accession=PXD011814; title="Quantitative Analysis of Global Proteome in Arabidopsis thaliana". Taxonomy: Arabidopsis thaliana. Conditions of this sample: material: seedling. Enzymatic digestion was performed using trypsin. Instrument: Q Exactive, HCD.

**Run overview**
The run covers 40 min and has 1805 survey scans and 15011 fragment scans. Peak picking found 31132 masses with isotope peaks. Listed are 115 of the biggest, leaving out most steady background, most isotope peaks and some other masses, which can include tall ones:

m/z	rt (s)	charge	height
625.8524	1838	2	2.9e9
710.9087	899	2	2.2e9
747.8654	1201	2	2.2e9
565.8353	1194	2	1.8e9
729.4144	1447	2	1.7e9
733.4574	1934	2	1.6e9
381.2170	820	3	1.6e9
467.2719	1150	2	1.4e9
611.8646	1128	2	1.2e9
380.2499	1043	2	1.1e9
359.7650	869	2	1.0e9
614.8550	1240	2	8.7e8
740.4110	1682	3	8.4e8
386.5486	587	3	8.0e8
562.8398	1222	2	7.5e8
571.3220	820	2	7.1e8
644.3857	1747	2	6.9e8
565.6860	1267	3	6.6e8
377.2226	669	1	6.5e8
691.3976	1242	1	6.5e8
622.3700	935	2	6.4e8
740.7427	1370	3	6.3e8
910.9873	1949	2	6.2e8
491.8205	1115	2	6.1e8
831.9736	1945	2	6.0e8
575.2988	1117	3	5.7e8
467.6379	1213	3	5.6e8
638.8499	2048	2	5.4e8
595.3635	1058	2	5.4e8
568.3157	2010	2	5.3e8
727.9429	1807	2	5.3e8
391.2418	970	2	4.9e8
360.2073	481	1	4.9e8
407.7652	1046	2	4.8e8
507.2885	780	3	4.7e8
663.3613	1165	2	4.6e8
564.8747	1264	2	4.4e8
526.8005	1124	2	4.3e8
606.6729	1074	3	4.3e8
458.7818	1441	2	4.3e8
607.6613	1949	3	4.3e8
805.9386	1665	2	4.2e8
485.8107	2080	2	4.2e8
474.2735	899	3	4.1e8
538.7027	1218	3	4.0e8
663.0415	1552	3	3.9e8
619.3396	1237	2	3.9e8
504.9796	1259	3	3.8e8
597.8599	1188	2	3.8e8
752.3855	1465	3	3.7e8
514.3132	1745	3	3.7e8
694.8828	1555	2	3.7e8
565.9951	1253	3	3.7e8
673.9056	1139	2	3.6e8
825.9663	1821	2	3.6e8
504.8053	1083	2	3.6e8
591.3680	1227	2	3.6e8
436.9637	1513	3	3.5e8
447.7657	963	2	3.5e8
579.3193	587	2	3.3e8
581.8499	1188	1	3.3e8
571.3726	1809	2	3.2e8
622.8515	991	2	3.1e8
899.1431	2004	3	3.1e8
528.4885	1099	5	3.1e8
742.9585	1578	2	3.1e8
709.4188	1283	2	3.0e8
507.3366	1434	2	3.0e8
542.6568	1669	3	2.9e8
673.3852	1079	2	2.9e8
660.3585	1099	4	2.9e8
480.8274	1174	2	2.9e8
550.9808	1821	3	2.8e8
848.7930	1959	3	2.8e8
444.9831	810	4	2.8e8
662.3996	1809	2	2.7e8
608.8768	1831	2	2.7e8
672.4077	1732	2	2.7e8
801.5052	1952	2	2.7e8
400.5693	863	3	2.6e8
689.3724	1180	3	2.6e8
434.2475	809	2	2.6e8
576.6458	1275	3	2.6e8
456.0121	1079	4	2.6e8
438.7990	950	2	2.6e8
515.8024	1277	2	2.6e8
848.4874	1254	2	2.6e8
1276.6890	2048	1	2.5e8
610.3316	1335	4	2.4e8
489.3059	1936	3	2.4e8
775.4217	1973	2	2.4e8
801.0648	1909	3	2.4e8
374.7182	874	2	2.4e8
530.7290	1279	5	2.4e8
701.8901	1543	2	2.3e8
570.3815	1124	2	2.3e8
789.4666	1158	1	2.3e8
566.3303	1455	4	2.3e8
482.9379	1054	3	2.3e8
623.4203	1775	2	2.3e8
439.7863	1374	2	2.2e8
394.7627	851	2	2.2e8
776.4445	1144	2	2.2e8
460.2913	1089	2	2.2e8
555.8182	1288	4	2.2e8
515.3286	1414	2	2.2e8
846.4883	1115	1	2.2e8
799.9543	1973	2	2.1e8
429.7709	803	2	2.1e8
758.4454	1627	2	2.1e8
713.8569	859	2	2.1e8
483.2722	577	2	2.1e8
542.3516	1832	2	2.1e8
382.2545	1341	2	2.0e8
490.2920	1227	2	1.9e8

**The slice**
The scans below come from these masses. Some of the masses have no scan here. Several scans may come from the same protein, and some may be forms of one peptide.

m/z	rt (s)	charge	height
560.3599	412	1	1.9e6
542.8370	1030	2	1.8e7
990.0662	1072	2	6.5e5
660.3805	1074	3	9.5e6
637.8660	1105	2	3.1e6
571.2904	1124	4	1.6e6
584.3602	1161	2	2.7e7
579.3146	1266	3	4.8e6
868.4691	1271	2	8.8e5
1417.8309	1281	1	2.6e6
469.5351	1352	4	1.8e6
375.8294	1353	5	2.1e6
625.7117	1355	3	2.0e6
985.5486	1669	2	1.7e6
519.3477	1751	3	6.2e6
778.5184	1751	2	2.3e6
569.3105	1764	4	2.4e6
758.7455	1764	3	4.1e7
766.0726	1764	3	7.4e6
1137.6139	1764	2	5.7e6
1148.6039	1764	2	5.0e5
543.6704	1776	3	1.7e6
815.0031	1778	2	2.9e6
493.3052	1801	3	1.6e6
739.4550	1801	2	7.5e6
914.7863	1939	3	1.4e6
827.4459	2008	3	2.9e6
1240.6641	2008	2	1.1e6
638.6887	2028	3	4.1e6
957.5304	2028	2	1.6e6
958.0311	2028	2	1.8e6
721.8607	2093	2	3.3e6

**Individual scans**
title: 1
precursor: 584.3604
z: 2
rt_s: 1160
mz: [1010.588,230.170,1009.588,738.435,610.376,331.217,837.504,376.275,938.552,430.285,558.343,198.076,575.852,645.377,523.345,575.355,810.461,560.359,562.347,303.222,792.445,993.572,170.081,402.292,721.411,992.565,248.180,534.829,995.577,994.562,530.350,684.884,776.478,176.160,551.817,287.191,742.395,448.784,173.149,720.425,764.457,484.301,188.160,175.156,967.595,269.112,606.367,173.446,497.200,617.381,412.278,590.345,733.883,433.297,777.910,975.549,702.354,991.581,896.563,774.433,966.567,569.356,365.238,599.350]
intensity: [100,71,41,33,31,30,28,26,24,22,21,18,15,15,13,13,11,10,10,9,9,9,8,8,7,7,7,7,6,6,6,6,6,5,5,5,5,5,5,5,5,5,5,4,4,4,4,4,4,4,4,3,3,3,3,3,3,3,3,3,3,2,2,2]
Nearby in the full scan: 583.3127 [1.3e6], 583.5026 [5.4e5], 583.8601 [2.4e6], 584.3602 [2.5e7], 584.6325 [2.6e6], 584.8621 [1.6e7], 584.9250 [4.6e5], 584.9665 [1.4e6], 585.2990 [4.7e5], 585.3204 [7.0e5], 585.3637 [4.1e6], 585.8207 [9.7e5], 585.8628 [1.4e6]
Interpretation: no peptide assigned

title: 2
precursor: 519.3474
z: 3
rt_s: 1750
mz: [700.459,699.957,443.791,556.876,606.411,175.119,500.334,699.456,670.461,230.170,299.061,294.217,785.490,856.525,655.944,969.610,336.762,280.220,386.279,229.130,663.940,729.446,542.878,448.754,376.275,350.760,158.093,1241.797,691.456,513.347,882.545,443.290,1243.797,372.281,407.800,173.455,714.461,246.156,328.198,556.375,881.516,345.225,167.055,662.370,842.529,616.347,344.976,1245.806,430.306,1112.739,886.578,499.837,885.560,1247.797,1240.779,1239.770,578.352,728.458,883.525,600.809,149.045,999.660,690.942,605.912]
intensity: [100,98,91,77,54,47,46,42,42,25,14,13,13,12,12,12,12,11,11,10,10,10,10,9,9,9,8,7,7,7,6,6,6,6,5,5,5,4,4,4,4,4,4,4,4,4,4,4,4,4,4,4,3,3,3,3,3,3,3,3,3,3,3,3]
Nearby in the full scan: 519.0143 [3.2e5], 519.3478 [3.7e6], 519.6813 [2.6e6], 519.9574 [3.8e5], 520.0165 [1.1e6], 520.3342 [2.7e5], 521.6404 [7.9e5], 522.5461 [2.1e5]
Interpretation: [+229.1629]-K[+229.1629]LADLLVVAR, 0.99
Source protein: Aldo-keto reductase family 4 member C10 (AKR4C10, Q84TF0)
Assigned peaks: b4++ = 443.79; b6++ = 556.88; b7++ = 606.41; y1 = 175.12; b5++ = 500.33; y6 = 670.46; cleaved tag = 230.17; b1++ = 294.22; y7 = 785.49; y8 = 856.53; b8++ = 655.94; y9 = 969.61; b3++ = 386.28; y2-NH3 = 229.13; b2++ = 350.76; y1-NH3 = 158.09; b9++ = 691.46; precursor-H2O+++ = 513.35; y2 = 246.16; y3-NH3 = 328.20; y3 = 345.23; b6 = 1112.74; b4 = 886.58; b5 = 999.66

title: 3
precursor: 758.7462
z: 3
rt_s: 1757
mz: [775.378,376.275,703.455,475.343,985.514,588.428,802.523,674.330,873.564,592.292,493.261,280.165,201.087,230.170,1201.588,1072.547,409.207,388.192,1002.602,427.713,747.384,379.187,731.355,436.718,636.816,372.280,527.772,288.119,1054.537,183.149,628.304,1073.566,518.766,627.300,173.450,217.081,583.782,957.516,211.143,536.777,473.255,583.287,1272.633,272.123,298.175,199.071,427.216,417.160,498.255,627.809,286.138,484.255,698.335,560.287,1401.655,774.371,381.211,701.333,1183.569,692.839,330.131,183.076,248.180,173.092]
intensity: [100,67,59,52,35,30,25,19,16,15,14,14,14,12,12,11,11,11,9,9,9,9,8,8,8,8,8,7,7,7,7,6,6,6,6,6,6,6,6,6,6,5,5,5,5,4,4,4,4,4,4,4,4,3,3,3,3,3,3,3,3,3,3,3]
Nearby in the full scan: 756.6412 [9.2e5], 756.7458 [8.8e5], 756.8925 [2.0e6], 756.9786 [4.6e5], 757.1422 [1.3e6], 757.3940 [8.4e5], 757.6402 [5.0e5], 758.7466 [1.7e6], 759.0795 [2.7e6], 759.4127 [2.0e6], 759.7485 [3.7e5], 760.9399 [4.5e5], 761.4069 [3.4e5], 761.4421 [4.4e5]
Interpretation: [+229.1629]-QDSNTPLSEAEAVDLVK[+229.1629], 0.99
Source protein: Proteasome subunit beta type-1 (PBF1, P42742)
Assigned peaks: b5 = 775.38; y1 = 376.28; y4 = 703.46; y2 = 475.34; b7 = 985.51; y3 = 588.43; y5 = 802.52; b4 = 674.33; y6 = 873.56; internal-PLS-H2O = 280.17; internal-EA = 201.09; cleaved tag = 230.17; b9 = 1201.59; b8 = 1072.55; y7 = 1002.60; a5 = 747.38; internal-SEA = 288.12; b8-H2O = 1054.54; internal-PL-CO = 183.15; internal-PLSEAE = 627.30; internal-SE = 217.08; a7 = 957.52; internal-PL = 211.14; b2 = 473.26; b10 = 1272.63; internal-AEA = 272.12; internal-PLS = 298.18; internal-SE-H2O = 199.07; internal-PLSE = 427.22; internal-SEAE = 417.16; internal-PLSEA = 498.26; internal-AVD = 286.14; b3 = 560.29; b9-H2O = 1183.57; internal-EAE = 330.13; internal-EA-H2O = 183.08; internal-EA-CO = 173.09

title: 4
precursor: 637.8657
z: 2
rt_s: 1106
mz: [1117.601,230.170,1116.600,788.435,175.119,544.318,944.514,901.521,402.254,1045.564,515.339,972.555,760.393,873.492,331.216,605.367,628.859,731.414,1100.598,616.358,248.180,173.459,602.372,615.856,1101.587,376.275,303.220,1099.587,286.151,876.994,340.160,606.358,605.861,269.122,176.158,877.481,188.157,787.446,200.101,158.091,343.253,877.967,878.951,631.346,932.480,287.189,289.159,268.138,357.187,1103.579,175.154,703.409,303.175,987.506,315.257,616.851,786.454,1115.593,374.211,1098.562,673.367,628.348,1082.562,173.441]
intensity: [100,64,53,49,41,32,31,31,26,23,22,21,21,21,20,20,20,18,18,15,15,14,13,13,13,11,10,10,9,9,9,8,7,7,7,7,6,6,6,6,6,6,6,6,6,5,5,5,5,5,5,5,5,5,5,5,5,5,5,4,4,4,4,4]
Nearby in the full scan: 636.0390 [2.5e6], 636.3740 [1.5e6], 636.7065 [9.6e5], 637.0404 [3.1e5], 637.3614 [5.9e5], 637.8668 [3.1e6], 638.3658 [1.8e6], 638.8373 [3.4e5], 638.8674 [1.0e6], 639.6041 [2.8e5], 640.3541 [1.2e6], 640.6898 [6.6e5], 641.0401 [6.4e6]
Interpretation: [+229.1629]-TAISEGLAQR, 0.99
Source protein: Chaperone protein ClpB3, chloroplastic (CLPB3, Q9LF37)
Assigned peaks: cleaved tag = 230.17; b6 = 788.44; y1 = 175.12; y5 = 544.32; y9 = 944.51; b7 = 901.52; b2 = 402.25; b3 = 515.34; b8 = 972.56; y7 = 760.39; b1 = 331.22; precursor-H2O++ = 628.86; b5 = 731.41; b4 = 602.37; a1 = 303.22; y2-NH3 = 286.15; internal-AQ = 200.10; y1-NH3 = 158.09; y3-NH3 = 357.19; y2 = 303.18; y3 = 374.21; y6 = 673.37

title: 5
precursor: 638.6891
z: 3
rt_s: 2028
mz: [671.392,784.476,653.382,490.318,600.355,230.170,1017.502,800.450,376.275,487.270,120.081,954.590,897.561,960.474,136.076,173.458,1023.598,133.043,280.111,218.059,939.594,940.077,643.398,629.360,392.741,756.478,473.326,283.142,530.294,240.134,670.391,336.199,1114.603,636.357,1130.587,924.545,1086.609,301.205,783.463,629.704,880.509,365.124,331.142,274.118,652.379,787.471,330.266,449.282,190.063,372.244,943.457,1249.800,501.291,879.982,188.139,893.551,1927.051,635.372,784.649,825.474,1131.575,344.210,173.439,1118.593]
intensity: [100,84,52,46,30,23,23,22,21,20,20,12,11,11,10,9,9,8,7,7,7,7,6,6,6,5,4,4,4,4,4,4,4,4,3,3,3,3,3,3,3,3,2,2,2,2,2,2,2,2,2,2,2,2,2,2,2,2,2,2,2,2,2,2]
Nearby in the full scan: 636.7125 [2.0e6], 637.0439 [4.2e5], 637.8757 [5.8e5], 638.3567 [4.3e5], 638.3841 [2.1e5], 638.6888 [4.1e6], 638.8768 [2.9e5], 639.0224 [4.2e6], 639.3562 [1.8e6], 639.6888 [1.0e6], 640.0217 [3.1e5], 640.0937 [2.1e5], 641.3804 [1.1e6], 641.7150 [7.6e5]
Interpretation: [+229.1629]-AADLALLGC[+57.0215]FYNK[+229.1629], 0.99
Source protein: Aldehyde dehydrogenase family 2 member C4 (ALDH2C4, Q56YU0)
Assigned peaks: b5 = 671.39; b6 = 784.48; y3 = 653.38; y2 = 490.32; b4 = 600.36; cleaved tag = 230.17; y6 = 1017.50; y4 = 800.45; y1 = 376.28; b3 = 487.27; imm F = 120.08; b8 = 954.59; b7 = 897.56; y5 = 960.47; imm Y = 136.08; imm C(cam) = 133.04; internal-GC[+57.0215] = 218.06; a5 = 643.40; a6 = 756.48; b9 = 1114.60; y3-NH3 = 636.36; y7 = 1130.59; b1 = 301.21; internal-LGC[+57.0215] = 331.14; internal-GC[+57.0215]-CO = 190.06; b2 = 372.24; y5-NH3 = 943.46; y3-H2O = 635.37

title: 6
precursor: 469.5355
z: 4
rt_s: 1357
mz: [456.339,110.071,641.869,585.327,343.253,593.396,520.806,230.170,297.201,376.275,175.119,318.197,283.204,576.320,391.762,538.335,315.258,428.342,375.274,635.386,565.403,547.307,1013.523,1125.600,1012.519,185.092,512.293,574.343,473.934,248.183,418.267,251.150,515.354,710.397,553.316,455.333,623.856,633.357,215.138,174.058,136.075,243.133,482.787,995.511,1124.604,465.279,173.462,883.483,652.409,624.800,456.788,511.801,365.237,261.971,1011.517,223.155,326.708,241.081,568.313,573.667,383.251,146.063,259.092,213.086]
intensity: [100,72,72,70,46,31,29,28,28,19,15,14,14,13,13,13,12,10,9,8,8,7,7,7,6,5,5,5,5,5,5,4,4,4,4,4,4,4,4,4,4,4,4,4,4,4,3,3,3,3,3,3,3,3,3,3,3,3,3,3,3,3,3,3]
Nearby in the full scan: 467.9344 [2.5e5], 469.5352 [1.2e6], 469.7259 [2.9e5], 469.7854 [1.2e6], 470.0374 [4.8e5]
Interpretation: [+229.1629]-LLHLEEELHK[+229.1629]R, 0.99
Source protein: Chaperone protein ClpB3, chloroplastic (CLPB3, Q9LF37)
Assigned peaks: b2 = 456.34; imm H = 110.07; y8++ = 641.87; y7++ = 585.33; b1 = 343.25; b3 = 593.40; y6++ = 520.81; cleaved tag = 230.17; b3++ = 297.20; y1 = 175.12; y7-H2O++ = 576.32; y4++ = 391.76; a1 = 315.26; a2 = 428.34; a3 = 565.40; b7++ = 547.31; y6-NH3++ = 512.29; y9+++ = 473.93; b5++ = 418.27; internal-LH = 251.15; y2-NH3 = 515.35; y9++ = 710.40; y8-NH3++ = 633.36; internal-LE-CO = 215.14; internal-LE = 243.13; b6++ = 482.79; precursor-NH3++++ = 465.28; y3-NH3 = 652.41; y6-H2O++ = 511.80; internal-LH-CO = 223.16; y3-NH3++ = 326.71; internal-EE-H2O = 241.08; y4-NH3++ = 383.25; internal-EE = 259.09

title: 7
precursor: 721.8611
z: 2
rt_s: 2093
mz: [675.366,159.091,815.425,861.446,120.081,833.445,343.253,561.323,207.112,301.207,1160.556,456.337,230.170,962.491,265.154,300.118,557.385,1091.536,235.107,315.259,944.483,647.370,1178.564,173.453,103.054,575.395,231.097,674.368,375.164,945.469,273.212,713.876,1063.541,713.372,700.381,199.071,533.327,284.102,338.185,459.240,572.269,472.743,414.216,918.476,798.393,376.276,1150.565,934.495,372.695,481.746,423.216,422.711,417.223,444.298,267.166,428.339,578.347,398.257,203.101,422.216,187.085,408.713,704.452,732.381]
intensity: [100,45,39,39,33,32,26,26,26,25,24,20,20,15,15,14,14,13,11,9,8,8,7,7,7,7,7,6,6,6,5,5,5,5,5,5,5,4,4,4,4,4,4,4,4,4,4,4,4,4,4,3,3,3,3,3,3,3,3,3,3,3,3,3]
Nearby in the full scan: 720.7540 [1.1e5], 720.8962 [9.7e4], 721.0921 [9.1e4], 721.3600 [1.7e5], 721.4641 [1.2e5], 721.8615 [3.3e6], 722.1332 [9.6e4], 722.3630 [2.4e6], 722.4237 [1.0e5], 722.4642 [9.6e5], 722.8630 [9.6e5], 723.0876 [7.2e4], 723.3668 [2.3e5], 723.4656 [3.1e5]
Interpretation: [+229.1629]-APYNWTESFV, 0.99
Source protein: Probable plastid-lipid-associated protein 11, chloroplastic (PAP11, O81304)
Assigned peaks: b4 = 675.37; imm W = 159.09; b5 = 861.45; imm F = 120.08; a5 = 833.45; b3 = 561.32; internal-SF-CO = 207.11; b1 = 301.21; b8-H2O = 1160.56; cleaved tag = 230.17; b6 = 962.49; y2 = 265.15; b7 = 1091.54; internal-SF = 235.11; b6-H2O = 944.48; a4 = 647.37; b8 = 1178.56; internal-TE = 231.10; internal-PYN = 375.16; b6-NH3 = 945.47; a1 = 273.21; a7 = 1063.54; a3 = 533.33; a8 = 1150.57; a6 = 934.50; b2 = 398.26; internal-TE-CO = 203.10

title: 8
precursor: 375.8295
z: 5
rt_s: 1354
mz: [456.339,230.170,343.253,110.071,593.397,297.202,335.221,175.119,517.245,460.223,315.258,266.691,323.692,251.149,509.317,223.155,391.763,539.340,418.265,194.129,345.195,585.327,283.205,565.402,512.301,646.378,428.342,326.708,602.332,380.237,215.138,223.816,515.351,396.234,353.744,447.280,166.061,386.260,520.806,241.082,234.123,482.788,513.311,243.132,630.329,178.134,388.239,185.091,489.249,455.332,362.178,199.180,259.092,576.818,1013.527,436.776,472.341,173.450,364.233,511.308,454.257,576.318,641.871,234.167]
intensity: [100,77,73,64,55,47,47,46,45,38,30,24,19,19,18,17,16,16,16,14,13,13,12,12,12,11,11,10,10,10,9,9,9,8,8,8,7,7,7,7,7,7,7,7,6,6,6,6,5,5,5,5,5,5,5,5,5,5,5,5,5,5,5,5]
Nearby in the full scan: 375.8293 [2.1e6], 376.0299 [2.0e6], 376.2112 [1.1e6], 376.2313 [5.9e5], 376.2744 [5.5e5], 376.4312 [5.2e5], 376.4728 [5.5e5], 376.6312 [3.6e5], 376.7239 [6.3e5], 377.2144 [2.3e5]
Same neutral mass as scan 6, in a different charge state and at about the same time. The peaks in common include scan 6's b3++, b5++, b6++, y1, y4++, y6++, y7++ and y8++.
Interpretation: [+229.1629]-LLHLEEELHK[+229.1629]R, 0.99
Source protein: Chaperone protein ClpB3, chloroplastic (CLPB3, Q9LF37)
Assigned peaks: b2 = 456.34; cleaved tag = 230.17; b1 = 343.25; imm H = 110.07; b3 = 593.40; b3++ = 297.20; y3++ = 335.22; y1 = 175.12; a1 = 315.26; y2++ = 266.69; internal-LH = 251.15; internal-LH-CO = 223.16; y4++ = 391.76; b5++ = 418.27; y7++ = 585.33; a3 = 565.40; a2 = 428.34; y3-NH3++ = 326.71; internal-LE-CO = 215.14; y3+++ = 223.82; y2-NH3 = 515.35; b4++ = 353.74; y5-H2O++ = 447.28; y6++ = 520.81; internal-EE-H2O = 241.08; b6++ = 482.79; internal-LE = 243.13; internal-EE = 259.09; y7-NH3++ = 576.82; internal-LHL = 364.23; y7-H2O++ = 576.32; y8++ = 641.87

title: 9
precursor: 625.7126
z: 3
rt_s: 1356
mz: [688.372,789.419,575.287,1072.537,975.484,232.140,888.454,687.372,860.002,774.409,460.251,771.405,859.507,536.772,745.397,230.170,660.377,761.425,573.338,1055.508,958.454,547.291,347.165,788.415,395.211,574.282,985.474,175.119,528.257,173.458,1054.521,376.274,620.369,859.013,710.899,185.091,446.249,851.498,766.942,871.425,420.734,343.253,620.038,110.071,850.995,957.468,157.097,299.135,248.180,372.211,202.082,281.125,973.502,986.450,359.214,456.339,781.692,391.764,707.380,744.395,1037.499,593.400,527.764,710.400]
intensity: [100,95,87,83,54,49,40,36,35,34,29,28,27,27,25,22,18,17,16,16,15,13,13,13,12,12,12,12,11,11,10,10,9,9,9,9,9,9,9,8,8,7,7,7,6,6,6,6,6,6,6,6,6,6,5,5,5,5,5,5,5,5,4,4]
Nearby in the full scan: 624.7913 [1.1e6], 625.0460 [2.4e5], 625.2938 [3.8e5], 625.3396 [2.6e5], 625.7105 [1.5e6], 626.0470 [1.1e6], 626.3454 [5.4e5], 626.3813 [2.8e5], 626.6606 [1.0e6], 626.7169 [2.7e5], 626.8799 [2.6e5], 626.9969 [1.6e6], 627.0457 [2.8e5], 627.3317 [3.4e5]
The same neutral mass as scan 6, in a different charge state and at about the same time. Recurring here: scan 6's b1, b2, b3, y1, y4++ and y9++.
Interpretation: [+229.1629]-LLHLEEELHK[+229.1629]R, 0.90
Source protein: Chaperone protein ClpB3, chloroplastic (CLPB3, Q9LF37)
Assigned peaks: cleaved tag = 230.17; y1 = 175.12; precursor-NH3+++ isotope = 620.37; y10++ = 766.94; b1 = 343.25; precursor-NH3+++ = 620.04; imm H = 110.07; b2 = 456.34; y4++ = 391.76; b3 = 593.40; y9++ = 710.40

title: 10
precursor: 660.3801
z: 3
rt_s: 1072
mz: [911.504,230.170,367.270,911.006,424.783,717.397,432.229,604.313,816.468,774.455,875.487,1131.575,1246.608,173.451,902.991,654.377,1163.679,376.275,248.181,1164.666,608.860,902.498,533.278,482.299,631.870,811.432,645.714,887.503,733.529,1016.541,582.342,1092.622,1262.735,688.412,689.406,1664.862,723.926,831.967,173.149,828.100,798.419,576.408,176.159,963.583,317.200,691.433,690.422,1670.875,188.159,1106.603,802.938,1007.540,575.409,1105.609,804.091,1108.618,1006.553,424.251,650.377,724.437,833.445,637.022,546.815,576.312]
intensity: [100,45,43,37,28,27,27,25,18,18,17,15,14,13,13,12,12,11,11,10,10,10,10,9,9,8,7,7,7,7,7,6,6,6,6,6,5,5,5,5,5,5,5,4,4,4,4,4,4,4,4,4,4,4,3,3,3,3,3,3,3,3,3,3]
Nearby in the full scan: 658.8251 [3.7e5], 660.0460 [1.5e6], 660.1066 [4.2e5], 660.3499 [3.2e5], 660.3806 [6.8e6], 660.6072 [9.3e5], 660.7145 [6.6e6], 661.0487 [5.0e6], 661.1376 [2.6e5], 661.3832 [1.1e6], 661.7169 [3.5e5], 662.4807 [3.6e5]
Interpretation: [+229.1629]-SDTAIVAEDDK[+229.1629]K[+229.1629], 0.99
Source protein: ALBINO3-like protein 1, chloroplastic (ALB4, Q9FYL3)
Assigned peaks: cleaved tag = 230.17; y2++ = 367.27; y3++ = 424.78; b5 = 717.40; b2 = 432.23; b4 = 604.31; b6 = 816.47; y10++ = 774.46; b9 = 1131.58; b10 = 1246.61; precursor-H2O+++ = 654.38; y6 = 1163.68; y1 = 376.28; b3 = 533.28; y4++ = 482.30; y7++ = 631.87; b7 = 887.50; y2 = 733.53; b8 = 1016.54; y6++ = 582.34; y5 = 1092.62; y7 = 1262.74; y8++ = 688.41; a5 = 689.41; y9++ = 723.93; y11++ = 831.97; y4 = 963.58; b1 = 317.20; y5++ = 546.82

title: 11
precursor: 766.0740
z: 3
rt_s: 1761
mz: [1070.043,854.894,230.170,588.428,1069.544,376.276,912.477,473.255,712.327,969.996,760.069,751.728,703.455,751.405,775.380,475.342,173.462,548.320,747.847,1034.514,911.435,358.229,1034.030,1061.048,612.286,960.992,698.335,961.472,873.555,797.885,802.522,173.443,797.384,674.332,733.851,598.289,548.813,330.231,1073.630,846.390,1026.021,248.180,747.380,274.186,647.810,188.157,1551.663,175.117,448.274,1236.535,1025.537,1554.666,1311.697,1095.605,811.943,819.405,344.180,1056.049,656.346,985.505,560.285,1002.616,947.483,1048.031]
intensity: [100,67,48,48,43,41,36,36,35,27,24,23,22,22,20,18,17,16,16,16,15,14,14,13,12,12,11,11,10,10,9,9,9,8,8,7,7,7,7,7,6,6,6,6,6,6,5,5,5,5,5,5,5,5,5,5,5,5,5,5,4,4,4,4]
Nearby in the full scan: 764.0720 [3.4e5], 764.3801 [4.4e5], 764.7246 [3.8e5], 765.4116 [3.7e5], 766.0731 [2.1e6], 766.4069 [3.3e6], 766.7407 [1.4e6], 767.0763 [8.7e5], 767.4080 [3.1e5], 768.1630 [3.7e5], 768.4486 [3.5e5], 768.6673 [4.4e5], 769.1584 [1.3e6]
Compared with scan 3, this peptide measures about 21.98 Da heavier. Recurring here: that scan's b7, y1, y2, y3, y4, y5, y6 and y7.
Interpretation: [+229.1629]-QDSNTPLSEAEAVDLVK[+229.1629] and a sodium ion in place of a proton (+21.982 Da), position not fixed by the fragments, 0.90
Source protein: Proteasome subunit beta type-1 (PBF1, P42742)
Assigned peaks: cleaved tag = 230.17; y3 = 588.43; y1 = 376.28; y15++ = 912.48; b2 = 473.26; y16++ = 970.00; precursor-H2O+++ = 760.07; y4 = 703.46; b5 = 775.38; y2 = 475.34; b1 = 358.23; y16-H2O++ = 960.99; y16-NH3++ = 961.47; y6 = 873.56; y5 = 802.52; b4 = 674.33; a1 = 330.23; y8 = 1073.63; a5 = 747.38; y10 = 1311.70; y13++ = 811.94; y10++ = 656.35; b7 = 985.51; b3 = 560.29; y7 = 1002.62

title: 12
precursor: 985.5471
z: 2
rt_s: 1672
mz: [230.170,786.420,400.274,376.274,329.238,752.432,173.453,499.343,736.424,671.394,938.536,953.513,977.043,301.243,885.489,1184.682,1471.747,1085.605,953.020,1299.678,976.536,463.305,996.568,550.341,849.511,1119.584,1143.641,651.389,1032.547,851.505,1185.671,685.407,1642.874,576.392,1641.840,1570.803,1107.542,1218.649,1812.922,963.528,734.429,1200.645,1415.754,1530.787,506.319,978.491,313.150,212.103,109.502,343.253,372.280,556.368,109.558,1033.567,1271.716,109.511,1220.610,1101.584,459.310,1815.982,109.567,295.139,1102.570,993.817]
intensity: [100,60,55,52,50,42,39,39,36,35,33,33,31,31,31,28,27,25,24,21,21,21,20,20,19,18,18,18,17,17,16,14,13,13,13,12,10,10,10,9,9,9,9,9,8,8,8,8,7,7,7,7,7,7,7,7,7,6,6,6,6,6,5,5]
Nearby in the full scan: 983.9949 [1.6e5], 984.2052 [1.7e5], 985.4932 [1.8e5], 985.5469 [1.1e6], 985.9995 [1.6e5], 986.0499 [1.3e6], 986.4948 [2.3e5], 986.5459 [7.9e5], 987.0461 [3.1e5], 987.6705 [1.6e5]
Interpretation: [+229.1629]-VAVGDDVFSVTTSSK[+229.1629], 0.99
Source protein: Uncharacterized protein At5g48960; K19E20.8 (K19E20.8, Q8W4J4)
Assigned peaks: cleaved tag = 230.17; b6 = 786.42; b2 = 400.27; y1 = 376.27; b1 = 329.24; y5 = 752.43; b3 = 499.34; b5 = 671.39; y7 = 938.54; precursor-NH3++ = 977.04; a1 = 301.24; b7 = 885.49; y9 = 1184.68; y12 = 1471.75; y8 = 1085.61; y10 = 1299.68; precursor-H2O++ = 976.54; y2 = 463.31; y3 = 550.34; b9 = 1119.58; y4 = 651.39; b8 = 1032.55; y6 = 851.51; y14 = 1641.84; y13 = 1570.80; b10 = 1218.65; y5-H2O = 734.43; b10-H2O = 1200.65; a2 = 372.28; b4 = 556.37; b9-H2O = 1101.58

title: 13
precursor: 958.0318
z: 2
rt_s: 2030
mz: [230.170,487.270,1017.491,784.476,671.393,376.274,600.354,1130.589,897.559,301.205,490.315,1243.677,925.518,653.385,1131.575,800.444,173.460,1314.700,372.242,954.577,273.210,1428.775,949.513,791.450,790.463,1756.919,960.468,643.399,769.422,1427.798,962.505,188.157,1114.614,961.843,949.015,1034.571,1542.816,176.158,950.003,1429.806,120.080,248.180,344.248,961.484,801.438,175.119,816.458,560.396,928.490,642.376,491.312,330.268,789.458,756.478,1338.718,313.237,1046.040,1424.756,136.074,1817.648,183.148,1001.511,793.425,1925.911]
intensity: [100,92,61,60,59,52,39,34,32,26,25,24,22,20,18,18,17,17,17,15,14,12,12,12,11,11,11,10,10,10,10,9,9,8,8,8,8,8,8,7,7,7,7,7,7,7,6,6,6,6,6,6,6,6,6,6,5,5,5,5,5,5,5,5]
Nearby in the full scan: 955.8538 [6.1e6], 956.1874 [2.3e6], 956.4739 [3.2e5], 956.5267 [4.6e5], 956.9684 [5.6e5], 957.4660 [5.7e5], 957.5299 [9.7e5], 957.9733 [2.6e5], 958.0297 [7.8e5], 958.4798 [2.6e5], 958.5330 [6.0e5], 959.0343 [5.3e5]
Interpretation: [+229.1629]-AADLALLGC[+57.0215]FYNK[+229.1629] via the M+1 peak, 0.99
Source protein: Aldehyde dehydrogenase family 2 member C4 (ALDH2C4, Q56YU0)
Assigned peaks: cleaved tag = 230.17; b3 = 487.27; y6 = 1017.49; b6 = 784.48; b5 = 671.39; y1 = 376.27; b4 = 600.35; y7 = 1130.59; b7 = 897.56; b1 = 301.21; y2 = 490.32; y8 = 1243.68; y3 = 653.39; y4 = 800.44; y9 = 1314.70; b2 = 372.24; b8 = 954.58; a1 = 273.21; precursor-NH3++ isotope = 949.51; y5 = 960.47; a5 = 643.40; y10 = 1427.80; b9 = 1114.61; precursor-NH3++ = 949.02; y11 = 1542.82; imm F = 120.08; a2 = 344.25; a6 = 756.48; b11 = 1424.76; imm Y = 136.07

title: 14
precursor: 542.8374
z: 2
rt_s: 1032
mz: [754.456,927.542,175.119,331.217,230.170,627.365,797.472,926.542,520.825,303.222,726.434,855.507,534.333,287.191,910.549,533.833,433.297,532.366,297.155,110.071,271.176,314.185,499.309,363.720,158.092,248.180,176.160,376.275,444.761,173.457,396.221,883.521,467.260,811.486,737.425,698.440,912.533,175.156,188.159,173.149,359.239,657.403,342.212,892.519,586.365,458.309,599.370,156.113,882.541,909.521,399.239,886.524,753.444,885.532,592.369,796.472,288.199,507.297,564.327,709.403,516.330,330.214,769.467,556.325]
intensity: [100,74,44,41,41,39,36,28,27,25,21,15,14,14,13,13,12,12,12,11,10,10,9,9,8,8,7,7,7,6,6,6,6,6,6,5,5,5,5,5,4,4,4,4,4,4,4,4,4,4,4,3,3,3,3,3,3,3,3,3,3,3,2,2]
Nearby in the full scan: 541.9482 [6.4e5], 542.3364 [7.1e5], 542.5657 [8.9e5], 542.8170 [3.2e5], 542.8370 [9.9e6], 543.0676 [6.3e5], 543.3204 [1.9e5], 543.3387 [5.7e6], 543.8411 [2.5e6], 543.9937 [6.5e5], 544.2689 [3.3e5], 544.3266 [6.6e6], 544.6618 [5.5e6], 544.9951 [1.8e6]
Interpretation: [+229.1629]-TPAQVALR, 0.99
Source protein: Aldo-keto reductase family 4 member C10 (AKR4C10, Q84TF0)
Assigned peaks: y7 = 754.46; y1 = 175.12; b1 = 331.22; cleaved tag = 230.17; b4 = 627.37; b6 = 797.47; a1 = 303.22; b5 = 726.43; precursor-H2O++ isotope = 534.33; b7 = 910.55; precursor-H2O++ = 533.83; internal-PAQ = 297.16; y2-NH3 = 271.18; b3 = 499.31; y1-NH3 = 158.09; internal-PAQV = 396.22; internal-PAQVA = 467.26; y7-NH3 = 737.43; a5 = 698.44; y3 = 359.24; y6 = 657.40; y3-NH3 = 342.21; y5 = 586.37; y4 = 458.31; a4 = 599.37; y2 = 288.20; b5-NH3 = 709.40

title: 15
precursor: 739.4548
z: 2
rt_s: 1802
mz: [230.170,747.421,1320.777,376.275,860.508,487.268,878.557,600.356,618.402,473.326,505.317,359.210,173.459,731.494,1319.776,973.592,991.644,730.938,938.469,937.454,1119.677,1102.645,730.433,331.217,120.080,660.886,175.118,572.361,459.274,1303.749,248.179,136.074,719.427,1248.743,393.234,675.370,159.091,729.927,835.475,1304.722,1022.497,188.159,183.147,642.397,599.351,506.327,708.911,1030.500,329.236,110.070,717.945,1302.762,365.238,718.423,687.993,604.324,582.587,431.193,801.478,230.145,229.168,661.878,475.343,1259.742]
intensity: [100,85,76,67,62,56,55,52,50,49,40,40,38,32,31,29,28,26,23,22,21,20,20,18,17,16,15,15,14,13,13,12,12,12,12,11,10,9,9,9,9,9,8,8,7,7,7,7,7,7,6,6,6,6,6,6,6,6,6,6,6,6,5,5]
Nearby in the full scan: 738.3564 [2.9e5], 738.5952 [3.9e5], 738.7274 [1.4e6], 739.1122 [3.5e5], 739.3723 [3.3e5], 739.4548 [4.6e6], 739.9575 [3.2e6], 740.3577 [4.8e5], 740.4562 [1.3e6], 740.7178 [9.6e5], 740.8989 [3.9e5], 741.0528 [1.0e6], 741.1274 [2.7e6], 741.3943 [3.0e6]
Interpretation: [+229.1629]-EQLFIIEK[+229.1629], 0.99
Source protein: Probable plastid-lipid-associated protein 11, chloroplastic (PAP11, O81304)
Assigned peaks: cleaved tag = 230.17; b4 = 747.42; y1 = 376.28; b5 = 860.51; b2 = 487.27; y5 = 878.56; b3 = 600.36; y3 = 618.40; y2 = 505.32; b1 = 359.21; y4 = 731.49; b6 = 973.59; y6 = 991.64; precursor-NH3++ = 730.94; y7 = 1119.68; b7 = 1102.65; a1 = 331.22; imm F = 120.08; a3 = 572.36; a2 = 459.27; a4 = 719.43

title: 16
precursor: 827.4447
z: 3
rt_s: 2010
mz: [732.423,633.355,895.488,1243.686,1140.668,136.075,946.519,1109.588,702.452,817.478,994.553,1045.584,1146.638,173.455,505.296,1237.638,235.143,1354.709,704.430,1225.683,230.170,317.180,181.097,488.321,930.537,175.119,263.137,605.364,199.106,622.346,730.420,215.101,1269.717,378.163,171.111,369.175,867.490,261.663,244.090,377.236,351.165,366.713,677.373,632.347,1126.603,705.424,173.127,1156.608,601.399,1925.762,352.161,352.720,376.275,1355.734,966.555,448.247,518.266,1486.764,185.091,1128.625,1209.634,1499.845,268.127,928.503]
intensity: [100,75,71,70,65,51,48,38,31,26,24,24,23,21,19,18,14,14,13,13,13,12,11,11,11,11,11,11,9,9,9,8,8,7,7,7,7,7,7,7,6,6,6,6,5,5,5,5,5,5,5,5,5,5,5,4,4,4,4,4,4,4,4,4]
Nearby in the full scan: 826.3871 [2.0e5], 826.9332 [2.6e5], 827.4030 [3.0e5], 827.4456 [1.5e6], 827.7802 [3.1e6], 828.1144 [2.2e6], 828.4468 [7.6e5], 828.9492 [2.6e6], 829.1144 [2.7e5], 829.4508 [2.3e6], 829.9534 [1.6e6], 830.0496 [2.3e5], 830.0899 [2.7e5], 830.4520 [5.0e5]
Interpretation: [+229.1629]-FQQVYVDQPTVEDTISILR, 0.99
Source protein: Chaperone protein ClpB3, chloroplastic (CLPB3, Q9LF37)
Assigned peaks: b4 = 732.42; b3 = 633.36; b5 = 895.49; y11 = 1243.69; imm Y = 136.08; y8 = 946.52; b7 = 1109.59; y6 = 702.45; y7 = 817.48; b6 = 994.55; y9 = 1045.58; y10 = 1146.64; b2 = 505.30; b8 = 1237.64; internal-VY-CO = 235.14; y12-NH3 = 1354.71; a4 = 704.43; y11-H2O = 1225.68; cleaved tag = 230.17; internal-PT-H2O = 181.10; y4 = 488.32; y1 = 175.12; internal-VY = 263.14; a3 = 605.36; internal-PT = 199.11; y11++ = 622.35; internal-VD = 215.10; internal-YVD = 378.16; internal-PT-CO = 171.11; a5 = 867.49; internal-DQ = 244.09; b1 = 377.24; y12-H2O++ = 677.37; y5 = 601.40; a6 = 966.56; y13 = 1486.76; y10-H2O = 1128.63; y8-H2O = 928.50

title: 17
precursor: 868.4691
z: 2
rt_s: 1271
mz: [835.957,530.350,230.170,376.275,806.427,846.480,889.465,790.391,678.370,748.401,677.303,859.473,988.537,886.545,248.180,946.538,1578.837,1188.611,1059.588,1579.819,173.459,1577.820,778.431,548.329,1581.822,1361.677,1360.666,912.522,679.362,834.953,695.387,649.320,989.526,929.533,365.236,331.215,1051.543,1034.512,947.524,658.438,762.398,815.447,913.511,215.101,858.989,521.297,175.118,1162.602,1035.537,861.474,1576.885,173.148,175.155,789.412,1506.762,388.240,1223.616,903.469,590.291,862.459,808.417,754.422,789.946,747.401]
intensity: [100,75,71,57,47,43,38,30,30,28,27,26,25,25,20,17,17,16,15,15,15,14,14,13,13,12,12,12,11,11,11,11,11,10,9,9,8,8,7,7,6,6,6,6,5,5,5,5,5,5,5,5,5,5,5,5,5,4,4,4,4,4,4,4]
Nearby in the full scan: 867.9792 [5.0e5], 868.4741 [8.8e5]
Interpretation: [+229.1629]-TGC[+57.0215]EIVVAEGDK[+229.1629], 0.99
Source protein: Cell division protein FtsY homolog, chloroplastic (CPFTSY, O80842)
Assigned peaks: cleaved tag = 230.17; y1 = 376.28; b6 = 889.47; b5 = 790.39; y5 = 748.40; b4 = 677.30; precursor-H2O++ = 859.47; b7 = 988.54; y7 = 946.54; b9 = 1188.61; b8 = 1059.59; y3 = 548.33; b11 isotope = 1361.68; b11 = 1360.67; a4 = 649.32; b1 = 331.22; a5 = 762.40; a6 = 861.47; b2 = 388.24

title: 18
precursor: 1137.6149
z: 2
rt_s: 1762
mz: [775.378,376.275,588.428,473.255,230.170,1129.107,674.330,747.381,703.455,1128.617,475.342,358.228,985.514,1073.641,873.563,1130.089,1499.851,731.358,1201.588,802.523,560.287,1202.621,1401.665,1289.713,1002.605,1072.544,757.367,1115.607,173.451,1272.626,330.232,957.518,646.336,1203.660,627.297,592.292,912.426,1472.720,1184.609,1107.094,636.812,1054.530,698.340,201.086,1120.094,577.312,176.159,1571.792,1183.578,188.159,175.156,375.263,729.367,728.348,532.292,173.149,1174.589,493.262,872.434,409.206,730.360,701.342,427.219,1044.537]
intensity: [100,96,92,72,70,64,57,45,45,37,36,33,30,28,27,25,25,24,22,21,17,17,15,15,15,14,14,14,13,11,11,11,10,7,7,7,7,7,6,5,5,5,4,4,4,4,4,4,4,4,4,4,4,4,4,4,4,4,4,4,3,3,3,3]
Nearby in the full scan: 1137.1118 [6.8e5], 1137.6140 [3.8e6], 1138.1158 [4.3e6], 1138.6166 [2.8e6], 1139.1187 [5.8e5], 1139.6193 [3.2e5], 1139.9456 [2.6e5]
Same neutral mass as scan 3, in a different charge state and at about the same time. The peaks in common include scan 3's b10, y1, y2, y3, y4, y5, y6 and y7.
Interpretation: [+229.1629]-QDSNTPLSEAEAVDLVK[+229.1629], 0.99
Source protein: Proteasome subunit beta type-1 (PBF1, P42742)
Assigned peaks: b5 = 775.38; y1 = 376.28; y3 = 588.43; b2 = 473.26; cleaved tag = 230.17; precursor-NH3++ = 1129.11; b4 = 674.33; a5 = 747.38; y4 = 703.46; precursor-H2O++ = 1128.62; y2 = 475.34; b1 = 358.23; b7 = 985.51; y8 = 1073.64; y6 = 873.56; y12 = 1499.85; b9 = 1201.59; y5 = 802.52; b3 = 560.29; b11 = 1401.67; y10 = 1289.71; y7 = 1002.61; b8 = 1072.54; b5-H2O = 757.37; b10 = 1272.63; a1 = 330.23; a7 = 957.52; a4 = 646.34; internal-PLSEAE = 627.30; b8-H2O = 1054.53; internal-EA = 201.09; b9-H2O = 1183.58; a3 = 532.29; b6 = 872.43; internal-PLSE = 427.22

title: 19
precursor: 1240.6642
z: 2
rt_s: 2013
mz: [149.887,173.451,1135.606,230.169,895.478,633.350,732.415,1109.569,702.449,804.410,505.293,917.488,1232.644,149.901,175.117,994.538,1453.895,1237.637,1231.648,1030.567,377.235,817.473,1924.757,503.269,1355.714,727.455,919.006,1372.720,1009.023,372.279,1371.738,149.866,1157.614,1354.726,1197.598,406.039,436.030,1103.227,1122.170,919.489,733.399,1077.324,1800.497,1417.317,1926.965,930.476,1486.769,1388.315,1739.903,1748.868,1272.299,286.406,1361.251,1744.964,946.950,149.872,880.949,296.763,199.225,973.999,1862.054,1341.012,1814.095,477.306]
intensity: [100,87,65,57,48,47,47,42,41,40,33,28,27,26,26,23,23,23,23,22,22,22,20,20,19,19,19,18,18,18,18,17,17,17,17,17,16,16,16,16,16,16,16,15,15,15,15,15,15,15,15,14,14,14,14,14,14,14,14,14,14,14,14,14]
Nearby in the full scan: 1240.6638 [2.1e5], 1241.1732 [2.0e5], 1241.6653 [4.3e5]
Same neutral mass as scan 16, at another charge and at about the same time. The peaks in common include that scan's b5, b6, b7, b8, y1, y6, y7 and y13.
Interpretation: [+229.1629]-FQQVYVDQPTVEDTISILR, 0.99
Source protein: Chaperone protein ClpB3, chloroplastic (CLPB3, Q9LF37)
Assigned peaks: cleaved tag = 230.17; b5 = 895.48; b3 = 633.35; b4 = 732.42; b7 = 1109.57; y6 = 702.45; b2 = 505.29; y1 = 175.12; b6 = 994.54; b8 = 1237.64; precursor-H2O++ = 1231.65; b1 = 377.24; y7 = 817.47; y12 = 1371.74; y12-NH3 = 1354.73; y13 = 1486.77; y15 = 1748.87; a2 = 477.31

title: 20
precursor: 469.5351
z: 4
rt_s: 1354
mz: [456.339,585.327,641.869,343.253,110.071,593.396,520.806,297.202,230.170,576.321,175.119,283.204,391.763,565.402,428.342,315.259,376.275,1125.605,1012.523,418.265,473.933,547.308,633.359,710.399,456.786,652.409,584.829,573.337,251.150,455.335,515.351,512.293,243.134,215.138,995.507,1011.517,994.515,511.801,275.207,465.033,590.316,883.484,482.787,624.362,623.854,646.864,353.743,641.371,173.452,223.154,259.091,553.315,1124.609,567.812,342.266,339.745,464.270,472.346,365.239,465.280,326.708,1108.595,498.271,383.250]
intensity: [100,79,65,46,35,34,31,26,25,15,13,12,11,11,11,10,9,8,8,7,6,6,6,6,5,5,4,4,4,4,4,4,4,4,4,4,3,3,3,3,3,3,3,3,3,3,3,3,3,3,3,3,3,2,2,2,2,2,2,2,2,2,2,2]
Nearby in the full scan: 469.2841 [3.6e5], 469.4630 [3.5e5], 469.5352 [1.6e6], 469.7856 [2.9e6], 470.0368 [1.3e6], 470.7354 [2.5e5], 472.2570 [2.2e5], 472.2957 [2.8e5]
The same neutral mass as scan 8, at another charge and at about the same time. The peaks in common include that scan's b4++, b5++, b6++, y1, y4++, y6++, y7++ and y8++.
Interpretation: [+229.1629]-LLHLEEELHK[+229.1629]R, 0.99
Source protein: Chaperone protein ClpB3, chloroplastic (CLPB3, Q9LF37)
Assigned peaks: b2 = 456.34; y7++ = 585.33; y8++ = 641.87; b1 = 343.25; imm H = 110.07; b3 = 593.40; y6++ = 520.81; b3++ = 297.20; cleaved tag = 230.17; y7-H2O++ = 576.32; y1 = 175.12; y4++ = 391.76; a3 = 565.40; a2 = 428.34; a1 = 315.26; b5++ = 418.27; y9+++ = 473.93; b7++ = 547.31; y8-NH3++ = 633.36; y9++ = 710.40; y3-NH3 = 652.41; internal-LH = 251.15; y2-NH3 = 515.35; y6-NH3++ = 512.29; internal-LE = 243.13; internal-LE-CO = 215.14; y6-H2O++ = 511.80; precursor-H2O++++ = 465.03; b6++ = 482.79; b4++ = 353.74; internal-LH-CO = 223.15; internal-EE = 259.09; precursor-NH3++++ = 465.28; y3-NH3++ = 326.71; y4-NH3++ = 383.25

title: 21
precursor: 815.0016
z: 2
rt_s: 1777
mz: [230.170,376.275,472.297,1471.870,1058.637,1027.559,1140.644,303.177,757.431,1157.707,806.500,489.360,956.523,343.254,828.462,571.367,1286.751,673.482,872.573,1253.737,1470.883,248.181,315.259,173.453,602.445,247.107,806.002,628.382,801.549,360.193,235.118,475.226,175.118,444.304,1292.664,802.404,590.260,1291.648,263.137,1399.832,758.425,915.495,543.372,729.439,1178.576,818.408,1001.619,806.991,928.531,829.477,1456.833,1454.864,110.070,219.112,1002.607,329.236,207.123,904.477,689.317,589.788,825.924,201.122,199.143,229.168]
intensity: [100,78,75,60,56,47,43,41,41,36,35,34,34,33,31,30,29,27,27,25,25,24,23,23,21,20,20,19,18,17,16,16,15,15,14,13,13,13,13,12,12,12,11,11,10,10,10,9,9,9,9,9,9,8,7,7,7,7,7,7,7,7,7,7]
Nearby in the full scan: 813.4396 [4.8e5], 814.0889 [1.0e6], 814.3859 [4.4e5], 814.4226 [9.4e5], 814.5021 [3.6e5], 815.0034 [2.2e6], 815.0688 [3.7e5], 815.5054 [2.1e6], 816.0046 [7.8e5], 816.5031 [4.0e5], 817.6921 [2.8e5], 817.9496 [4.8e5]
Interpretation: [+229.1629]-LEVGEAQALLK[+229.1629], 0.99
Source protein: Probable inactive ATP-dependent zinc metalloprotease FTSHI 1, chloroplastic (FTSHI1, O22993)
Assigned peaks: cleaved tag = 230.17; y1 = 376.28; b2 = 472.30; y8 = 1058.64; b8 = 1027.56; b9 = 1140.64; b5 = 757.43; y9 = 1157.71; precursor-H2O++ isotope = 806.50; y2 = 489.36; b7 = 956.52; b1 = 343.25; b6 = 828.46; b3 = 571.37; y10 = 1286.75; y4 = 673.48; y6 = 872.57; b10 = 1253.74; a1 = 315.26; y3 = 602.45; precursor-H2O++ = 806.00; b4 = 628.38; y5 = 801.55; a2 = 444.30; a3 = 543.37; y7 = 1001.62; a7 = 928.53

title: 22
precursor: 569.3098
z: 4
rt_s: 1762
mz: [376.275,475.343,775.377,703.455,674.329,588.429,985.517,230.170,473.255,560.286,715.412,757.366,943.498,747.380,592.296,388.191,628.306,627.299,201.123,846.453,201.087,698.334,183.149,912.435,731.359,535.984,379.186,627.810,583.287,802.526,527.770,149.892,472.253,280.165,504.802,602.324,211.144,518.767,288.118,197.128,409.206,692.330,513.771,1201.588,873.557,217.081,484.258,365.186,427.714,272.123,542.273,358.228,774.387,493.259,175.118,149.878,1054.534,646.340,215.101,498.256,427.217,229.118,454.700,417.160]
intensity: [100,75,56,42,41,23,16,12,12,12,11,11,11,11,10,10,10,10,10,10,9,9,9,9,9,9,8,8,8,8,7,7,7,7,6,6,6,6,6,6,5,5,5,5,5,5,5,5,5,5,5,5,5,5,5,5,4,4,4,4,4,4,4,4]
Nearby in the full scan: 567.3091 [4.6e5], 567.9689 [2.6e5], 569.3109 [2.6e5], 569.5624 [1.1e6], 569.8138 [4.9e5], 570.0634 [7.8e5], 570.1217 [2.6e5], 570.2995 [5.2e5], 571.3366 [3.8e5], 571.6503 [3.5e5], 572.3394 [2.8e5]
The same neutral mass as scan 18, at another charge and at about the same time. The peaks in common include scan 18's b7, b9, y1, y2, y3, y4, y5 and y6.
Interpretation: [+229.1629]-QDSNTPLSEAEAVDLVK[+229.1629], 0.99
Source protein: Proteasome subunit beta type-1 (PBF1, P42742)
Assigned peaks: y1 = 376.28; y2 = 475.34; b5 = 775.38; y4 = 703.46; b4 = 674.33; y3 = 588.43; b7 = 985.52; cleaved tag = 230.17; b2 = 473.26; b3 = 560.29; b5-H2O = 757.37; a5 = 747.38; internal-PLSEAE = 627.30; internal-LS = 201.12; internal-EA = 201.09; internal-PL-CO = 183.15; y5 = 802.53; internal-PL = 211.14; internal-SEA = 288.12; b9 = 1201.59; y6 = 873.56; internal-SE = 217.08; internal-AEA = 272.12; b3-H2O = 542.27; b1 = 358.23; b8-H2O = 1054.53; internal-VD = 215.10; internal-PLSEA = 498.26; internal-PLSE = 427.22; internal-DL = 229.12; internal-SEAE = 417.16

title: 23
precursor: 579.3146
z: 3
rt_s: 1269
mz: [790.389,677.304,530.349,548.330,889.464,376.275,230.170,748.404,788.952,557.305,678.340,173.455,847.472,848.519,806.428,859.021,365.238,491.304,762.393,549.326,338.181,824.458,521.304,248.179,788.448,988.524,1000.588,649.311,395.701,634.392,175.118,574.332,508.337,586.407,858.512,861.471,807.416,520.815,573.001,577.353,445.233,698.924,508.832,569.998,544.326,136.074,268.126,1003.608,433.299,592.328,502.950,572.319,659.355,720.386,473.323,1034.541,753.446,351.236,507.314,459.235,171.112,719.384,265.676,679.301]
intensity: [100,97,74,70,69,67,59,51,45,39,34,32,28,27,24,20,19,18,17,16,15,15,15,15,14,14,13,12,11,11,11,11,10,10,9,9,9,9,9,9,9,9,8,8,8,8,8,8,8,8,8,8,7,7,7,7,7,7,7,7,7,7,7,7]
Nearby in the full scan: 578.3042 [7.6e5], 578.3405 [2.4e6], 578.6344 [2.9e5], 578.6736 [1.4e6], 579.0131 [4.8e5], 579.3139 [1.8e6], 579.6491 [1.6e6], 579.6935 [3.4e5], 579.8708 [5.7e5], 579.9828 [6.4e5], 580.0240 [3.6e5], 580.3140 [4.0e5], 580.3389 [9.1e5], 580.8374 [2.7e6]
Same neutral mass as scan 17, at another charge and at about the same time. The peaks in common include that scan's b4, b5, b6, b7, y1, y3 and y5.
Interpretation: [+229.1629]-TGC[+57.0215]EIVVAEGDK[+229.1629], 0.99
Source protein: Cell division protein FtsY homolog, chloroplastic (CPFTSY, O80842)
Assigned peaks: b5 = 790.39; b4 = 677.30; y3 = 548.33; b6 = 889.46; y1 = 376.28; cleaved tag = 230.17; y5 = 748.40; y6 = 847.47; y2 = 491.30; y8-H2O++ = 521.30; b7 = 988.52; a6 = 861.47; y4-H2O = 659.36; internal-VA = 171.11

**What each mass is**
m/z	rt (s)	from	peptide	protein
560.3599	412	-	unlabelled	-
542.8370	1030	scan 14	[+229.1629]-TPAQVALR	AKR4C10
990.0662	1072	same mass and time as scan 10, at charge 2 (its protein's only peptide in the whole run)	[+229.1629]-SDTAIVAEDDK[+229.1629]K[+229.1629]	ALB4 (rests on one peptide)
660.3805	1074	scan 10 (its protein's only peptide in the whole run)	[+229.1629]-SDTAIVAEDDK[+229.1629]K[+229.1629]	ALB4 (rests on one peptide)
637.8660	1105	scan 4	[+229.1629]-TAISEGLAQR	CLPB3
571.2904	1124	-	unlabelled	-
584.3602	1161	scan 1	unlabelled	-
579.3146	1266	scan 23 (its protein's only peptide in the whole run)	[+229.1629]-TGC[+57.0215]EIVVAEGDK[+229.1629]	CPFTSY (rests on one peptide)
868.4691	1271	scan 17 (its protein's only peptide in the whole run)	[+229.1629]-TGC[+57.0215]EIVVAEGDK[+229.1629]	CPFTSY (rests on one peptide)
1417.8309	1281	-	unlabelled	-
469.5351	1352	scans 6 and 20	[+229.1629]-LLHLEEELHK[+229.1629]R	CLPB3
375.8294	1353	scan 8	[+229.1629]-LLHLEEELHK[+229.1629]R	CLPB3
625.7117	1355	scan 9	[+229.1629]-LLHLEEELHK[+229.1629]R	CLPB3
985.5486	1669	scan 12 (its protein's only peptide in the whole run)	[+229.1629]-VAVGDDVFSVTTSSK[+229.1629]	K19E20.8 (rests on one peptide)
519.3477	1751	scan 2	[+229.1629]-K[+229.1629]LADLLVVAR	AKR4C10
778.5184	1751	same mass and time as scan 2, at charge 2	[+229.1629]-K[+229.1629]LADLLVVAR	AKR4C10
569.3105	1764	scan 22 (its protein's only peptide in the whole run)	[+229.1629]-QDSNTPLSEAEAVDLVK[+229.1629]	PBF1 (rests on one peptide)
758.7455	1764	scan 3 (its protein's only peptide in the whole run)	[+229.1629]-QDSNTPLSEAEAVDLVK[+229.1629]	PBF1 (rests on one peptide)
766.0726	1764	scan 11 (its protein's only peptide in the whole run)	[+229.1629]-QDSNTPLSEAEAVDLVK[+229.1629] with a sodium ion in place of a proton (+21.982 Da) (unlocalised)	PBF1 (rests on one peptide)
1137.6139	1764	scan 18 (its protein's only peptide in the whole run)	[+229.1629]-QDSNTPLSEAEAVDLVK[+229.1629]	PBF1 (rests on one peptide)
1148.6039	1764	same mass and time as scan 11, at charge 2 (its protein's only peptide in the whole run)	[+229.1629]-QDSNTPLSEAEAVDLVK[+229.1629] with a sodium ion in place of a proton (+21.982 Da) (unlocalised)	PBF1 (rests on one peptide)
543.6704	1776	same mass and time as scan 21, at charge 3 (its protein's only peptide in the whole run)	[+229.1629]-LEVGEAQALLK[+229.1629]	FTSHI1 (rests on one peptide)
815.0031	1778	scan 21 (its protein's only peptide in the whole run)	[+229.1629]-LEVGEAQALLK[+229.1629]	FTSHI1 (rests on one peptide)
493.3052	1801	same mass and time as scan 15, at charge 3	[+229.1629]-EQLFIIEK[+229.1629]	PAP11
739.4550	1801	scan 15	[+229.1629]-EQLFIIEK[+229.1629]	PAP11
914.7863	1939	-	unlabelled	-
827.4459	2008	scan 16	[+229.1629]-FQQVYVDQPTVEDTISILR	CLPB3
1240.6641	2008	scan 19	[+229.1629]-FQQVYVDQPTVEDTISILR	CLPB3
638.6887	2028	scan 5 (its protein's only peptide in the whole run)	[+229.1629]-AADLALLGC[+57.0215]FYNK[+229.1629]	ALDH2C4 (rests on one peptide)
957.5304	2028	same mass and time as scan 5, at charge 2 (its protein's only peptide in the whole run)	[+229.1629]-AADLALLGC[+57.0215]FYNK[+229.1629]	ALDH2C4 (rests on one peptide)
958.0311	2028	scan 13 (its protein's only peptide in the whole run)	[+229.1629]-AADLALLGC[+57.0215]FYNK[+229.1629] via the M+1 peak	ALDH2C4 (rests on one peptide)
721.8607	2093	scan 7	[+229.1629]-APYNWTESFV	PAP11

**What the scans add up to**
- Scans 2 and 14: 2 peptides of Aldo-keto reductase family 4 member C10 (AKR4C10, Q84TF0). These scans cover residues 164-173 and 237-244 of its 314 residues.
- Scans 4, 6, 8, 9, 16, 19 and 20: 3 peptides of Chaperone protein ClpB3, chloroplastic (CLPB3, Q9LF37). These scans cover residues 289-298, 409-427 and 639-649 of its 968 residues.
- Scans 7 and 15: 2 peptides of Probable plastid-lipid-associated protein 11, chloroplastic (PAP11, O81304). These scans cover residues 97-104 and 203-212 of its 212 residues.